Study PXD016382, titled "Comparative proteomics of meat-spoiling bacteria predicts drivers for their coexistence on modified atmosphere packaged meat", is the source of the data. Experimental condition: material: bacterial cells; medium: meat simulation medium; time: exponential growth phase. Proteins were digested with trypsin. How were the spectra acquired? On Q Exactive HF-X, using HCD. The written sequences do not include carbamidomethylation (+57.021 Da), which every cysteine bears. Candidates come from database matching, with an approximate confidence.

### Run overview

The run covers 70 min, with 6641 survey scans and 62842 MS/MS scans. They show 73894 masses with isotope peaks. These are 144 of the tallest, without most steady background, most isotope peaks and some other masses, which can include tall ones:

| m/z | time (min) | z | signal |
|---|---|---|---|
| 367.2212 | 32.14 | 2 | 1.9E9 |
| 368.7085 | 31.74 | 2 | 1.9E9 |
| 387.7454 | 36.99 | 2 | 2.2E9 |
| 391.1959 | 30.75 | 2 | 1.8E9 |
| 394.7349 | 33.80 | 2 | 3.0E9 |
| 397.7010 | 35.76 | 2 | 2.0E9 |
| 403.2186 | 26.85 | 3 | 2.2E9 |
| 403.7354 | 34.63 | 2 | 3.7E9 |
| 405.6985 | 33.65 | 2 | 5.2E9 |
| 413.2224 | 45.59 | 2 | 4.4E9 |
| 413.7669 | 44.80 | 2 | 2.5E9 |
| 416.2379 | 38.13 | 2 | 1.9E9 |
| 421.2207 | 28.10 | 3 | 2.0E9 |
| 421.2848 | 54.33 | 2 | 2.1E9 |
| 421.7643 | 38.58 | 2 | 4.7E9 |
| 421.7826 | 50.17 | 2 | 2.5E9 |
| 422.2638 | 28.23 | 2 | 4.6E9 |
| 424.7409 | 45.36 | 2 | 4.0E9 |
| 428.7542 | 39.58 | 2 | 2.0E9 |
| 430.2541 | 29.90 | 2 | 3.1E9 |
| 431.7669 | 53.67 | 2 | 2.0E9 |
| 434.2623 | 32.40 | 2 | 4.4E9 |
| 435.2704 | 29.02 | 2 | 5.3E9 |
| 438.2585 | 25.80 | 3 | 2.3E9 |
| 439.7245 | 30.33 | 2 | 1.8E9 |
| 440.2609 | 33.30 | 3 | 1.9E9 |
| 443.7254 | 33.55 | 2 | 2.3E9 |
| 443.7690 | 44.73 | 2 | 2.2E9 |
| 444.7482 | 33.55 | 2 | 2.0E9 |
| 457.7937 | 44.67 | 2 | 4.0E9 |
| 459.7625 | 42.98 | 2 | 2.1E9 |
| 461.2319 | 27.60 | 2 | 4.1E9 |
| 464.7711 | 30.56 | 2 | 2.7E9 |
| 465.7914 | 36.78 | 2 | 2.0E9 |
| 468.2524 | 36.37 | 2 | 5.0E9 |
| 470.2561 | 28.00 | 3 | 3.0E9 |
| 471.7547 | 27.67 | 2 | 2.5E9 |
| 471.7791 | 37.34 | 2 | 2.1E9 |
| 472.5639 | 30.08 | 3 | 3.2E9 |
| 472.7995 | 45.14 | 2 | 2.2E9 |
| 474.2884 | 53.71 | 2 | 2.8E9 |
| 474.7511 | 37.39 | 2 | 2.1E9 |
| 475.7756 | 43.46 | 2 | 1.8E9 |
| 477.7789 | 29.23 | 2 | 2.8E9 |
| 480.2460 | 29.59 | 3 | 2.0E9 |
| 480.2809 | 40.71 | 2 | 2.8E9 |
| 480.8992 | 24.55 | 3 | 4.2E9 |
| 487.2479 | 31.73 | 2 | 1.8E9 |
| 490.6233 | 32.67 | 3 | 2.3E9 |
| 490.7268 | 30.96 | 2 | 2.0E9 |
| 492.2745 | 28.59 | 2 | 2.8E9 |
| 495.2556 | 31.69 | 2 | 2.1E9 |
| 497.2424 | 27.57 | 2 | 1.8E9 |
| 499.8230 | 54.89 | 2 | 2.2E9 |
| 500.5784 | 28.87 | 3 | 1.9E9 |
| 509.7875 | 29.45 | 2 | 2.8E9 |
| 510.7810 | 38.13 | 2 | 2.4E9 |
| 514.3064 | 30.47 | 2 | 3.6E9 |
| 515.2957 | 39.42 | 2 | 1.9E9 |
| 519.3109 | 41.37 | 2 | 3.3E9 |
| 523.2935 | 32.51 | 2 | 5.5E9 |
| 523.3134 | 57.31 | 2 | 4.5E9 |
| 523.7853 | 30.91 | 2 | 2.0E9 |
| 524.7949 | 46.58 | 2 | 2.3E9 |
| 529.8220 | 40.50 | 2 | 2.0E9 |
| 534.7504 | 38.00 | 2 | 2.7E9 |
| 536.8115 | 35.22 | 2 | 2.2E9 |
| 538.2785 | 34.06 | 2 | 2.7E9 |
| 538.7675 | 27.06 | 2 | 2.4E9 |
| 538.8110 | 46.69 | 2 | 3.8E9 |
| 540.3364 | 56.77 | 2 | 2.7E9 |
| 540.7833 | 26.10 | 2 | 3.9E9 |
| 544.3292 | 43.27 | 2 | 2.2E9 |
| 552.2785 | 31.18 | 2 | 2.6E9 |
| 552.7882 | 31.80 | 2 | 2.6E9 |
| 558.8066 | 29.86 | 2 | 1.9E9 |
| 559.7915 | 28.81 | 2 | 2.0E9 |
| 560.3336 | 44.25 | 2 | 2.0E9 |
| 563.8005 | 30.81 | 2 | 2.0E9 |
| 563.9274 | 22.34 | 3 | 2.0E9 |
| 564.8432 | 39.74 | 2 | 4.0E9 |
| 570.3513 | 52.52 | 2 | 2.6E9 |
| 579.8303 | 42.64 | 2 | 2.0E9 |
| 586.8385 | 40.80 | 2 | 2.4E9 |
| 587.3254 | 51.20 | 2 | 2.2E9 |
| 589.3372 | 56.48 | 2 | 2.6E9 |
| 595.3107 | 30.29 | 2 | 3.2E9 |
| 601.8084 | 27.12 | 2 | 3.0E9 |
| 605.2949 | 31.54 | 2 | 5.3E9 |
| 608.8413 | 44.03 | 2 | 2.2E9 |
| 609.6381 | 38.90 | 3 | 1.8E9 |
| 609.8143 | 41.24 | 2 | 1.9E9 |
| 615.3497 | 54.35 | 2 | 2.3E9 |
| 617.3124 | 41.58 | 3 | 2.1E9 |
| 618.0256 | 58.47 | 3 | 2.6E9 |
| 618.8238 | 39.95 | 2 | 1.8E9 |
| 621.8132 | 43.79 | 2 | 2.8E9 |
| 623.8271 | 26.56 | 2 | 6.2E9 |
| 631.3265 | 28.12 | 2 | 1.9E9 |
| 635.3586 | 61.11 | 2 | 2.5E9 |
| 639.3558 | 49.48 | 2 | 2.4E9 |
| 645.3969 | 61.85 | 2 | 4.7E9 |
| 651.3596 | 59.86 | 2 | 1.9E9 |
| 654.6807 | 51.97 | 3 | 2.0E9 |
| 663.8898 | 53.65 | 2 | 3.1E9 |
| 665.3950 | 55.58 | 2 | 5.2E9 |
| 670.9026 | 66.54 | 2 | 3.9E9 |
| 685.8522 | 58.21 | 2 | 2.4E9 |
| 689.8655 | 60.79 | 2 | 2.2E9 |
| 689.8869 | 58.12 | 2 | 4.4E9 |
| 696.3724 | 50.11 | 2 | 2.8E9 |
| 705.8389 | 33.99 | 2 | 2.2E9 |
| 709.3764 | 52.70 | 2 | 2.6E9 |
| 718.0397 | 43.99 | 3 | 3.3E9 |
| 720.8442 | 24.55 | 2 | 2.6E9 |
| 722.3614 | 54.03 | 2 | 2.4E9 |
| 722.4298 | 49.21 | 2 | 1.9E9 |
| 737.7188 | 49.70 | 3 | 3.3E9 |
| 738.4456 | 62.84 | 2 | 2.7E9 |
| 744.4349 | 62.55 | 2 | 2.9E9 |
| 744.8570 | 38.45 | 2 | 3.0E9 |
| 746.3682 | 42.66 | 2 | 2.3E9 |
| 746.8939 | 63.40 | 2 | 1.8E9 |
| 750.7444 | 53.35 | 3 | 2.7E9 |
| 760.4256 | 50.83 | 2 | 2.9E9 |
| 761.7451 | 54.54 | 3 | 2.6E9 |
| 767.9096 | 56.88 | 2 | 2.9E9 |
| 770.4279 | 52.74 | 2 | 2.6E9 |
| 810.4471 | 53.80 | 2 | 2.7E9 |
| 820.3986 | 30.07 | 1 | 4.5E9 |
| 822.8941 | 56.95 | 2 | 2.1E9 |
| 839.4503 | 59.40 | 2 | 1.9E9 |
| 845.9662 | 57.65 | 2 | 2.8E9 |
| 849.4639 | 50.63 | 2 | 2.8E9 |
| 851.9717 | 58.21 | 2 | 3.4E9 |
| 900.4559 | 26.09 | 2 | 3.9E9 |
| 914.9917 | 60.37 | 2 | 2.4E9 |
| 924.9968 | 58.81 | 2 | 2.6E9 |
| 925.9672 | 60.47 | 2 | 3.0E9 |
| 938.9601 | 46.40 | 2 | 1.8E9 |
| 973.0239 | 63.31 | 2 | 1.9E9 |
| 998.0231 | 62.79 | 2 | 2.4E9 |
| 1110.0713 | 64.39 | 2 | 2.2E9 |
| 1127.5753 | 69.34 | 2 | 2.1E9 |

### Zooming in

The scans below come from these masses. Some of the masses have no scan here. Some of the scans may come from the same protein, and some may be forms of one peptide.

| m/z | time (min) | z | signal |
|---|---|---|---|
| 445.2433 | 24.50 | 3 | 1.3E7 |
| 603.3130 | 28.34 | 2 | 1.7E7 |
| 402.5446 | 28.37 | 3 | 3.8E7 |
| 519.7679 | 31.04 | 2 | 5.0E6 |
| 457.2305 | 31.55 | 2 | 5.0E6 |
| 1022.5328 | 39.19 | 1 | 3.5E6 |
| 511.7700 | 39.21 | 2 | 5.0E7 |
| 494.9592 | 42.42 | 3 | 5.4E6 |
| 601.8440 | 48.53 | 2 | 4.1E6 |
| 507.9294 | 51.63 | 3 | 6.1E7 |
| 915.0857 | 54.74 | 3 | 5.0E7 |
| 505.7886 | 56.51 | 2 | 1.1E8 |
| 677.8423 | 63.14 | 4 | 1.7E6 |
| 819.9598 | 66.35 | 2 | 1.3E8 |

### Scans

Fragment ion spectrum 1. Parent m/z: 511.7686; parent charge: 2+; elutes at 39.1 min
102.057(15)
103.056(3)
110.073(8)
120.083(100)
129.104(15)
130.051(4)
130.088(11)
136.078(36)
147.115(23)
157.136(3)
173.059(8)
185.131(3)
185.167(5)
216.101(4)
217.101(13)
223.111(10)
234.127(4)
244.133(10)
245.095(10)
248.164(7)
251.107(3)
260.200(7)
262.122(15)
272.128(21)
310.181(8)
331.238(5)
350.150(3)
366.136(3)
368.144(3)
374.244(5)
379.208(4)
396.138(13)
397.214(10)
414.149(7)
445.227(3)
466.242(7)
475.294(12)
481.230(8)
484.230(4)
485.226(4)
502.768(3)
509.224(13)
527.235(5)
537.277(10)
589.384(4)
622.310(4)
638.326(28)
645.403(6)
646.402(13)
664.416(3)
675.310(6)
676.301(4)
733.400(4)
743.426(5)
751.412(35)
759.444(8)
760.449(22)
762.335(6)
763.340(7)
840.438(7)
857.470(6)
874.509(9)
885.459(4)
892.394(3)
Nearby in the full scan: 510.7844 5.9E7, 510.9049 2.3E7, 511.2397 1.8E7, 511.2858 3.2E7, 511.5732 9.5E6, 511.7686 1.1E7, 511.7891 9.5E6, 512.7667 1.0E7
Fragment matches: 147.115 = y1; 248.164 = y2; 379.208 = y3; 466.242 = y4; 537.277 = y5; 638.326 = y6; 751.412 = y7; 173.059 = b2; 272.128 = b3; 129.104 = y1-18; 130.088 = y1-17; 733.400 = y7-18; 244.133 = a3; 502.768 = parent-18^2
Rank 1: DGVLTASMTK [firm]
Protein: Type III restriction-modification system methylation subunit (mod, A0A1Z5AXG4)
Looks chimeric with: FNNGLTNLK (2+, m/z 510.78): 260.200 = y2; 262.122 = b2; 374.244 = y3; 475.294 = y4; 645.403 = y6; 759.444 = y7

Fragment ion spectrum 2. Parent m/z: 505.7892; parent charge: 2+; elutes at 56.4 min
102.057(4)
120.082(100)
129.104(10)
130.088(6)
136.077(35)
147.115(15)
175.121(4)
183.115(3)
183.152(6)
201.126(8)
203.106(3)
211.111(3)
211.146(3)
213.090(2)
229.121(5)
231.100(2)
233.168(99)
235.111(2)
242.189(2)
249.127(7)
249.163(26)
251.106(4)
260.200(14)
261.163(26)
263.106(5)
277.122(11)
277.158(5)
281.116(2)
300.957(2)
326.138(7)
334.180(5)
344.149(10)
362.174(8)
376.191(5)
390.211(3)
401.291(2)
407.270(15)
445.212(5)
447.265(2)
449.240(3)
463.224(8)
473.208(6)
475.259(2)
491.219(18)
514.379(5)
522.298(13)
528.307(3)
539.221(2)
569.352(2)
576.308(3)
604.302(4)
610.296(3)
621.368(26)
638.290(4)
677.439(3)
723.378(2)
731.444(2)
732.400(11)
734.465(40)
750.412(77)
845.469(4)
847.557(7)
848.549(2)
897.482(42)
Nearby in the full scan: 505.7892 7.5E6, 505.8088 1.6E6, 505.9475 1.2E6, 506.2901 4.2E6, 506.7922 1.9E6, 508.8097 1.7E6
Fragment matches: 147.115 = y1; 260.200 = y2; 407.270 = y3; 522.298 = y4; 621.368 = y5; 750.412 = y6; 897.482 = y7; 449.240 = y7^2; 261.163 = b2; 390.211 = b3; 604.302 = b5; 129.104 = y1-18; 130.088 = y1-17; 242.189 = y2-18; 732.400 = y6-18; 233.168 = a2; 576.308 = a5; 201.126 = internal EV-28; 211.111 = internal EV-18; 229.121 = internal EV; 235.111 = internal DF-28; 249.127 = internal FE-28; 263.106 = internal DF; 277.122 = internal FE; 326.138 = internal EVD-18; 344.149 = internal EVD; 362.174 = internal VDF; 376.191 = internal FEV; 475.259 = internal VDFI; 491.219 = internal FEVD; 102.057 = Imm-E; 120.082 = Imm-F
Rank 1: LFEVDFIK [firm]
Protein: Type III restriction-modification system methylation subunit (mod, A0A1Z5AXG4)

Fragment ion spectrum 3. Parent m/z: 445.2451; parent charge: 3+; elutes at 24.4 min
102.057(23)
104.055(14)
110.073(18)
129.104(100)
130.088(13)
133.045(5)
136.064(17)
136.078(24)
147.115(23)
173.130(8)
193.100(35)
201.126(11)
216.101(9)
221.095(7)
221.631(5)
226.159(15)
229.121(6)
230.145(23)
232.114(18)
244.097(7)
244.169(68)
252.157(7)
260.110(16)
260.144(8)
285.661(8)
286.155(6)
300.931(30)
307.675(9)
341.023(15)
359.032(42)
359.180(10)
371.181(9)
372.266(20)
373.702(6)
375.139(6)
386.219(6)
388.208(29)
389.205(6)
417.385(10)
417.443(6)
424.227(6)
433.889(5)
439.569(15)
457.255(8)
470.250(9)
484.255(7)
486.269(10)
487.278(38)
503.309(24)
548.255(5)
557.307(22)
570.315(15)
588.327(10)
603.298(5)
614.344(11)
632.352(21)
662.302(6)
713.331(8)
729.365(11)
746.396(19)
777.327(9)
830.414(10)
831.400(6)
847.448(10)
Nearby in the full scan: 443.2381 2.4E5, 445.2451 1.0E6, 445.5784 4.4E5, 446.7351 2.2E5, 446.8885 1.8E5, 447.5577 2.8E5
Fragment matches: 147.115 = y1; 244.169 = y2; 372.266 = y3; 503.309 = y4; 252.157 = y4^2; 632.352 = y5; 746.396 = y6; 373.702 = y6^2; 847.448 = y7; 424.227 = y7^2; 388.208 = b3; 487.278 = b4; 588.327 = b5; 129.104 = y1-18; 130.088 = y1-17; 226.159 = y2-18; 614.344 = y5-18; 307.675 = y5-18^2; 729.365 = y6-17; 830.414 = y7-17; 371.181 = b3-17; 470.250 = b4-17; 570.315 = b5-18; 285.661 = b5-18^2; 286.155 = b5-17^2; 439.569 = parent-17^3; 173.130 = internal VT-28; 201.126 = internal VT; 216.101 = internal TN; 232.114 = internal CV-28; 244.097 = internal NE; 260.110 = internal CV; 359.180 = internal CVV; 375.139 = internal NEM; 102.057 = Imm-E; 104.055 = Imm-M; 133.045 = Imm-C(cam)
Rank 1: KCVVTNEMKPK [firm]
Protein: YlxR family protein (RAK27_05620, A0AAW9JRI5)

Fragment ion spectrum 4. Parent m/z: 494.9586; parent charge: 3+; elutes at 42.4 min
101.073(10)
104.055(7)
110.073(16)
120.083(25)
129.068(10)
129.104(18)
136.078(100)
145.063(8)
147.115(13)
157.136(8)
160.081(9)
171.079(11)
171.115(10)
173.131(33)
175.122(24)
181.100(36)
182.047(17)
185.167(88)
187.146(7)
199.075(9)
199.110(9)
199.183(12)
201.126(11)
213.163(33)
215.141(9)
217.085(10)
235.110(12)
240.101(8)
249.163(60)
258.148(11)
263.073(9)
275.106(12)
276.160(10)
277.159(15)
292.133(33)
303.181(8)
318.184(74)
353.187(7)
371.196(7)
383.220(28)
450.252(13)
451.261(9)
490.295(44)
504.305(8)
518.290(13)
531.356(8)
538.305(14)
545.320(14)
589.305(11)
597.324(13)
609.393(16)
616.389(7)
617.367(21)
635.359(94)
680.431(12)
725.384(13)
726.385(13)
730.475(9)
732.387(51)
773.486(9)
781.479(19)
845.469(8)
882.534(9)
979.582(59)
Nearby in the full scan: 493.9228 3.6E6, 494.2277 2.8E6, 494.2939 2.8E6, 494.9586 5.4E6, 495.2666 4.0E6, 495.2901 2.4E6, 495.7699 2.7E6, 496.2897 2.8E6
Fragment matches: 175.122 = y1; 383.220 = y3; 609.393 = y5; 680.431 = y6; 781.479 = y7; 882.534 = y8; 979.582 = y9; 490.295 = y9^2; 213.163 = b2; 545.320 = y10-18^2; 185.167 = a2; 371.196 = internal PTTA; 101.073 = Imm-Q; 110.073 = Imm-H; 136.078 = Imm-Y
Rank 1: VIYQPTTAIIAHR [firm]
Protein: Glycerophosphodiester phosphodiesterase (RAK27_02135, A0AAW9JXP5)
Looks chimeric with: SGIDVLEEK (2+, m/z 495.27): 145.063 = b2; 147.115 = y1; 258.148 = b3; 276.160 = y2; 518.290 = y4; 732.387 = y6; 845.469 = y7

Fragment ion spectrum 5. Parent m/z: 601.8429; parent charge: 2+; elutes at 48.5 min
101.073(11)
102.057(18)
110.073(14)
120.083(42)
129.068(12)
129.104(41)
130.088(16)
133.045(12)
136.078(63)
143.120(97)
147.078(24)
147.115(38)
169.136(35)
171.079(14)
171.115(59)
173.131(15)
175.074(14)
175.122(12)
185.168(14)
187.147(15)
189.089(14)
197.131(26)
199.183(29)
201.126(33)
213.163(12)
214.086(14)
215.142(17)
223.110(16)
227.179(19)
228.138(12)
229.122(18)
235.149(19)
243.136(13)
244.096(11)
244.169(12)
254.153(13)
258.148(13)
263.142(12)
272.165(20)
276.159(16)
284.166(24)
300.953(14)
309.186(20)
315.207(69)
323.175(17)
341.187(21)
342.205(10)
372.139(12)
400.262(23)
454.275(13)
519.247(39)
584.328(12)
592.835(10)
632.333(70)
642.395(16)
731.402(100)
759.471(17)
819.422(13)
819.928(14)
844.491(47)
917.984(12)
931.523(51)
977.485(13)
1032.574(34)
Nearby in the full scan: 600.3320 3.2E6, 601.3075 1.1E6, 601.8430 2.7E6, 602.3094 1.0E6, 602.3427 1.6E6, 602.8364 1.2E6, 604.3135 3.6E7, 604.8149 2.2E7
Fragment matches: 147.115 = y1; 276.159 = y2; 519.247 = y4; 632.333 = y5; 731.402 = y6; 844.491 = y7; 931.523 = y8; 1032.574 = y9; 171.115 = b2; 272.165 = b3; 129.104 = y1-18; 130.088 = y1-17; 258.148 = y2-18; 254.153 = b3-18; 341.187 = b4-18; 454.275 = b5-18; 143.120 = a2; 244.169 = a3; 592.835 = parent-18^2; 171.079 = internal TS-18; 173.131 = internal SL-28; 185.168 = internal LV-28; 187.147 = internal LT-28; 189.089 = internal TS; 197.131 = internal LT-18; 201.126 = internal SL; 213.163 = internal LV; 215.142 = internal LT; 228.138 = internal LN; 244.096 = internal NE; 102.057 = Imm-E
Rank 1: GLTSLVLNEEK [firm]
Protein: Tetratricopeptide repeat protein (RAK27_16475, A0AAW9JTR7)

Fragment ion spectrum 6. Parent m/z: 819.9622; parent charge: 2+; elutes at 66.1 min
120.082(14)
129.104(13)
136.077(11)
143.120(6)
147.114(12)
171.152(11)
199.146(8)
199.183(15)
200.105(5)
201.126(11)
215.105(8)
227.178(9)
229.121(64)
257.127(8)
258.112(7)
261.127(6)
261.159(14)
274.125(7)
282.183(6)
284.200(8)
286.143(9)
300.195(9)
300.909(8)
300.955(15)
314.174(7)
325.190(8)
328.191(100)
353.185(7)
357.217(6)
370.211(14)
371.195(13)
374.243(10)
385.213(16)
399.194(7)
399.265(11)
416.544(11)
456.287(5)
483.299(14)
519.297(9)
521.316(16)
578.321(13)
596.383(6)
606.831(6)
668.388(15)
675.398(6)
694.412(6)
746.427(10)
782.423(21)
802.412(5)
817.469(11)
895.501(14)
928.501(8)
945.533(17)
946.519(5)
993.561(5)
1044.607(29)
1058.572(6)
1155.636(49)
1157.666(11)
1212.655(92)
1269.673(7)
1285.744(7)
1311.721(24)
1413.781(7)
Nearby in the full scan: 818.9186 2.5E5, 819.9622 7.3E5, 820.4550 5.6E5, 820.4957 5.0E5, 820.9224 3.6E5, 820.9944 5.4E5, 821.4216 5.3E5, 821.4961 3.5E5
Fragment matches: none
Rank 1: unidentified

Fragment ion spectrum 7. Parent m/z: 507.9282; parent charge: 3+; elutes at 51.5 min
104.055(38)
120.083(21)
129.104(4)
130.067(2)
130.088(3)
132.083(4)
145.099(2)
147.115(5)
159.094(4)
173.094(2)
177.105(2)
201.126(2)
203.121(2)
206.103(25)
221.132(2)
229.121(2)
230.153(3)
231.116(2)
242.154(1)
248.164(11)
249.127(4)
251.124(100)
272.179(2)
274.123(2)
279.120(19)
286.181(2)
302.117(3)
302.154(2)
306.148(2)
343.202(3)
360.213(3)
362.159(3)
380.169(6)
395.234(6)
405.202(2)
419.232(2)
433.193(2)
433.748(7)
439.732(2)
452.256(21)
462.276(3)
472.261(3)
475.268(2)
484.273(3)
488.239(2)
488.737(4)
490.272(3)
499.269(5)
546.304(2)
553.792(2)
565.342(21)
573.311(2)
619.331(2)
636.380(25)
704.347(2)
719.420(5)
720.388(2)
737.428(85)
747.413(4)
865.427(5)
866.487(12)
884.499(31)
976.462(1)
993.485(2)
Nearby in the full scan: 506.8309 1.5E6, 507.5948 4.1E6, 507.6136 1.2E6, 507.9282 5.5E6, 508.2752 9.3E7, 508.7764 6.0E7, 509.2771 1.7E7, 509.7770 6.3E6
Fragment matches: 546.304 = y4; 865.427 = y7; 993.485 = y8; 553.792 = y9^2; 704.347 = y11^2; 229.121 = b2; 976.462 = y8-17; 488.239 = y8-18^2; 488.737 = y8-17^2; 201.126 = a2; 120.083 = Imm-F; 159.094 = Imm-W
Rank 1: IDWLQGFDENKR at M+1 [fair]
Protein: Type III restriction-modification system methylation subunit (mod, A0A1Z5AXG4), if the peptide is right

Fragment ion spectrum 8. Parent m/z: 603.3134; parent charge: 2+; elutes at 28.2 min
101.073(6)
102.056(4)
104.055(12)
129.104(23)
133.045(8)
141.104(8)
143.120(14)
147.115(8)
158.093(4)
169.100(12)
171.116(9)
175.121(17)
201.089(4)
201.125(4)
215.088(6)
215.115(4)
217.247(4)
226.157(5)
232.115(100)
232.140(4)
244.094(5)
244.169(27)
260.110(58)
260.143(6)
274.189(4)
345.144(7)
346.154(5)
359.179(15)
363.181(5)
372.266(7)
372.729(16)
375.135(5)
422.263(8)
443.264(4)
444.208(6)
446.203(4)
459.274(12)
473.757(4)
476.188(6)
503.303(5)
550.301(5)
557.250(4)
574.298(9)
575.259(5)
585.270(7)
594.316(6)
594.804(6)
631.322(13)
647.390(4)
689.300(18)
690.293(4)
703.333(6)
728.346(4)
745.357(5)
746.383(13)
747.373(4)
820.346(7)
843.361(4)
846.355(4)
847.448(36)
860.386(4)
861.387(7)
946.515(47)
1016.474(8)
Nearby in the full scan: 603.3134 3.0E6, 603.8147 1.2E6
Relative to scan 3, this peptide measures about 128.10 Da lighter. Shared peaks include that scan's y1, y2, y3, y4 and y7. Moved by the same mass: scan 3's b3 to 260.110 (b2 here), b4 to 359.179 (b3 here).
Fragment matches: 147.115 = y1; 244.169 = y2; 372.266 = y3; 503.303 = y4; 847.448 = y7; 946.515 = y8; 473.757 = y8^2; 260.110 = b2; 359.179 = b3; 129.104 = y1-18; 226.157 = y2-18; 557.250 = b5-17; 133.045 = a1; 232.115 = a2; 594.804 = parent-17^2; 201.125 = internal VT; 244.094 = internal NE; 345.144 = internal TNE; 476.188 = internal TNEM; 102.056 = Imm-E; 104.055 = Imm-M
Rank 1: CVVTNEMKPK [firm]
Protein: YlxR family protein (RAK27_05620, A0AAW9JRI5)

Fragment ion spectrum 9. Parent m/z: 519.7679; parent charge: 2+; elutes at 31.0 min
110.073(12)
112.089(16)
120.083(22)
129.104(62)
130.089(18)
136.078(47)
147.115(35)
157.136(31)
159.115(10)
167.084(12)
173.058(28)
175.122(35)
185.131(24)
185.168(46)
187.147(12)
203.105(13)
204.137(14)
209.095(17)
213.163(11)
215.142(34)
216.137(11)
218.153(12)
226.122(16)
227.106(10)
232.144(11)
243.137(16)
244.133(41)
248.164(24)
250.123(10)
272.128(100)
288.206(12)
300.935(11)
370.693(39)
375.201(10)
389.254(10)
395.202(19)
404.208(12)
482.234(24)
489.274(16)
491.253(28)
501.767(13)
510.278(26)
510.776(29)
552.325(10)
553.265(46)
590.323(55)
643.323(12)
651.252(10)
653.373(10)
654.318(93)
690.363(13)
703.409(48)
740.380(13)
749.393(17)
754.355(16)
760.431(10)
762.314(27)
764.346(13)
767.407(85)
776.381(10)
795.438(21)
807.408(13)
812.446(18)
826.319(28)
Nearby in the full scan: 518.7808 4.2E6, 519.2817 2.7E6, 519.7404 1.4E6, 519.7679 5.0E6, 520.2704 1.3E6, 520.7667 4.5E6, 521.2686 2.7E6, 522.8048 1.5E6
Relative to scan 1, this peptide measures about 16.00 Da heavier. The peaks in common include that scan's b2, b3, y1 and y2. Shifted by that mass: scan 1's y3 to 395.202, y4 to 482.234, y6 to 654.318, y7 to 767.407.
Fragment matches: 147.115 = y1; 248.164 = y2; 395.202 = y3; 482.234 = y4; 654.318 = y6; 767.407 = y7; 173.058 = b2; 272.128 = b3; 129.104 = y1-18; 130.089 = y1-17; 489.274 = y5-64; 590.323 = y6-64; 703.409 = y7-64; 749.393 = y7-18; 375.201 = y7-18^2; 244.133 = a3
Rank 1: DGVLTASM(+15.99)TK [firm]
Protein: Type III restriction-modification system methylation subunit (mod, A0A1Z5AXG4)

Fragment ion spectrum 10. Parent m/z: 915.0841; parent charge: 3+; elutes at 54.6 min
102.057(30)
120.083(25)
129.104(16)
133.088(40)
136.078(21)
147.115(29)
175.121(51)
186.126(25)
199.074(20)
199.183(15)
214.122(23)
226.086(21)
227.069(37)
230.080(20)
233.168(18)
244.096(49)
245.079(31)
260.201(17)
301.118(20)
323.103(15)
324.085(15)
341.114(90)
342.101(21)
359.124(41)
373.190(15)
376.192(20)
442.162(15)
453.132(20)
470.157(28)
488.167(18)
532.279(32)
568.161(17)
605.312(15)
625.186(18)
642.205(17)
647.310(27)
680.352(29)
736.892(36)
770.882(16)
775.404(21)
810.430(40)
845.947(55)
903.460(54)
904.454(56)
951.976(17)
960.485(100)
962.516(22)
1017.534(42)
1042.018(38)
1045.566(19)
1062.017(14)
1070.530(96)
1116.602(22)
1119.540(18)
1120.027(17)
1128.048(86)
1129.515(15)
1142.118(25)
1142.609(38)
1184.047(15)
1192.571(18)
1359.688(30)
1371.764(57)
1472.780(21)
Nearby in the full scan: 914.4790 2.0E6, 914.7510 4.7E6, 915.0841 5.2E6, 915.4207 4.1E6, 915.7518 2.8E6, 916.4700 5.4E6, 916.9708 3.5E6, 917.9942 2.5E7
Fragment matches: 175.121 = y1; 532.279 = y4; 647.310 = y5; 775.404 = y6; 904.454 = y7; 1017.534 = y8; 1116.602 = y9; 1359.688 = y11; 680.352 = y11^2; 1472.780 = y12; 736.892 = y12^2; 810.430 = y13^2; 845.947 = y14^2; 903.460 = y15^2; 245.079 = b2; 359.124 = b3; 488.167 = b4; 951.976 = y16-18^2; 1062.017 = y18-18^2; 1120.027 = y19-17^2; 1184.047 = y20-18^2; 227.069 = b2-18; 341.114 = b3-18; 342.101 = b3-17; 470.157 = b4-18; 642.205 = b6-18; 102.057 = a1; 226.086 = internal NE-18; 230.080 = internal DN; 244.096 = internal NE; 120.083 = Imm-F; 136.078 = Imm-Y
Rank 1: EDNEDGYDDAFLNEVIEKDEIDR [firm]
Protein: Type III restriction-modification system methylation subunit (mod, A0A1Z5AXG4)

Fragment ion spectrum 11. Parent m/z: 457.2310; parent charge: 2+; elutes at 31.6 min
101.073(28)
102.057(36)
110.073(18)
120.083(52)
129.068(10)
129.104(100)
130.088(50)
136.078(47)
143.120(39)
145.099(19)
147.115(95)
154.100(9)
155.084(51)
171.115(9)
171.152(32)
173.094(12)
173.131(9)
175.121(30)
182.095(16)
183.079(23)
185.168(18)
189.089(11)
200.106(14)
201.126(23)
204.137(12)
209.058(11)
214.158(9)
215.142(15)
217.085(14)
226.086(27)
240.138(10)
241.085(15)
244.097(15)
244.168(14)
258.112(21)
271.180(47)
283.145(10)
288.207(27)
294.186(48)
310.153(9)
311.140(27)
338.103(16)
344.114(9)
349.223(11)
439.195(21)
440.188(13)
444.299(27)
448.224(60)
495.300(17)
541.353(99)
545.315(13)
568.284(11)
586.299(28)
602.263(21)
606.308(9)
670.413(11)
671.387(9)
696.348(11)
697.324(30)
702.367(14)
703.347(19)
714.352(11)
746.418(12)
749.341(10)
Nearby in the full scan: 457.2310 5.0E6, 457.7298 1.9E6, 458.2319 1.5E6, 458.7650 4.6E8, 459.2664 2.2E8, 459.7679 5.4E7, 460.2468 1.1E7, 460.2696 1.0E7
Fragment matches: 147.115 = y1; 294.186 = y2; 714.352 = y5; 200.106 = b2; 130.088 = y1-17; 568.284 = y4-18; 696.348 = y5-18; 697.324 = y5-17; 182.095 = b2-18; 183.079 = b2-17; 310.153 = b3-18; 311.140 = b3-17; 439.195 = b4-18; 602.263 = b5-18; 101.073 = a1; 448.224 = parent-18^2; 120.083 = Imm-F; 136.078 = Imm-Y
Rank 1: QAQEYFK [tentative]
Protein: Tetratricopeptide repeat protein (RAK27_16475, A0AAW9JTR7), if the peptide is right

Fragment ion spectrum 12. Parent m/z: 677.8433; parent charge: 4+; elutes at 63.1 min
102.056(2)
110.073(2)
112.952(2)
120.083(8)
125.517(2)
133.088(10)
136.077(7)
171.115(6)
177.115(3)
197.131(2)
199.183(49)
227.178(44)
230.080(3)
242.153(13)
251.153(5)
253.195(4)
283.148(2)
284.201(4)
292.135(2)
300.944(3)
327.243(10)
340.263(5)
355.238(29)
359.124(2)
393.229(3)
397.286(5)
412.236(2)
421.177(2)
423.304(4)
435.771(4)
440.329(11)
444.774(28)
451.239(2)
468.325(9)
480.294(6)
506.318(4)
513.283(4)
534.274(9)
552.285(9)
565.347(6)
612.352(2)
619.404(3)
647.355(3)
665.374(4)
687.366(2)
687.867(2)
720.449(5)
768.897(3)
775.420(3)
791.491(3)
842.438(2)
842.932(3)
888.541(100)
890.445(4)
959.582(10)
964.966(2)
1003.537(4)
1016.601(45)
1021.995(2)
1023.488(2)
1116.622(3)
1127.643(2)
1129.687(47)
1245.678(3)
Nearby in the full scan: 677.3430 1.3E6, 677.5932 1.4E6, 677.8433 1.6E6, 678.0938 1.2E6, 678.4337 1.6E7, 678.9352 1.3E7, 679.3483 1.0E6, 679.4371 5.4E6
Fragment matches: 412.236 = y3; 513.283 = y4; 612.352 = y5; 775.420 = y6; 890.445 = y7; 1003.537 = y8; 1116.622 = y9; 1245.678 = y10; 687.366 = y11^2; 768.897 = y12^2; 842.438 = y13^2; 251.153 = b2; 451.239 = b4; 552.285 = b5; 665.374 = b6; 1023.488 = b9; 534.274 = b5-18; 647.355 = b6-18; 102.056 = Imm-E; 110.073 = Imm-H; 120.083 = Imm-F; 136.077 = Imm-Y; 687.867 = y11^2 iso1; 842.932 = y13^2 iso1
Rank 1: HLEATINDEFYQELLDYVTHQK at M+2 [good]
Protein: YlxR family protein (RAK27_05620, A0AAW9JRI5)

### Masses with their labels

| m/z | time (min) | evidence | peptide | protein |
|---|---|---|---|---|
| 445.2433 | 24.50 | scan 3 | KCVVTNEMKPK | YlxR family protein (A0AAW9JRI5) |
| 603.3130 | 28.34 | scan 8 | CVVTNEMKPK | YlxR family protein (A0AAW9JRI5) |
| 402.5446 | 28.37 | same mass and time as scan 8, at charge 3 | CVVTNEMKPK | YlxR family protein (A0AAW9JRI5) |
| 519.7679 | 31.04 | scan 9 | DGVLTASM(+15.99)TK | mod |
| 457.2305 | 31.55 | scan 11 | QAQEYFK (uncertain) | Tetratricopeptide repeat protein (A0AAW9JTR7), if the peptide is right |
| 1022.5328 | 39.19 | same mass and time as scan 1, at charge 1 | DGVLTASMTK | mod |
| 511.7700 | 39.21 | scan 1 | DGVLTASMTK | mod |
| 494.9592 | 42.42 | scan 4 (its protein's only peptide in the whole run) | VIYQPTTAIIAHR | Glycerophosphodiester phosphodiesterase (A0AAW9JXP5) (rests on one peptide) |
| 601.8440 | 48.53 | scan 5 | GLTSLVLNEEK | Tetratricopeptide repeat protein (A0AAW9JTR7) |
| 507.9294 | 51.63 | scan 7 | IDWLQGFDENKR at M+1 (uncertain) | mod, if the peptide is right |
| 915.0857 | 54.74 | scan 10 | EDNEDGYDDAFLNEVIEKDEIDR | mod |
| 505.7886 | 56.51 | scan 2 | LFEVDFIK | mod |
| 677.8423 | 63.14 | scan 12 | HLEATINDEFYQELLDYVTHQK at M+2 | YlxR family protein (A0AAW9JRI5) |
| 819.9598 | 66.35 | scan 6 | unlabelled | - |

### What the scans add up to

- Scans 1, 2, 9 and 10: 3 peptides of Type III restriction-modification system methylation subunit (mod, A0A1Z5AXG4). These scans cover residues 34-41 and 103-135 of its 635 residues. Scan 7 may belong here too.
- Scans 3, 8 and 12: 3 peptides of YlxR family protein (RAK27_05620, A0AAW9JRI5). These scans cover residues 10-20 and 68-89 of its 94 residues.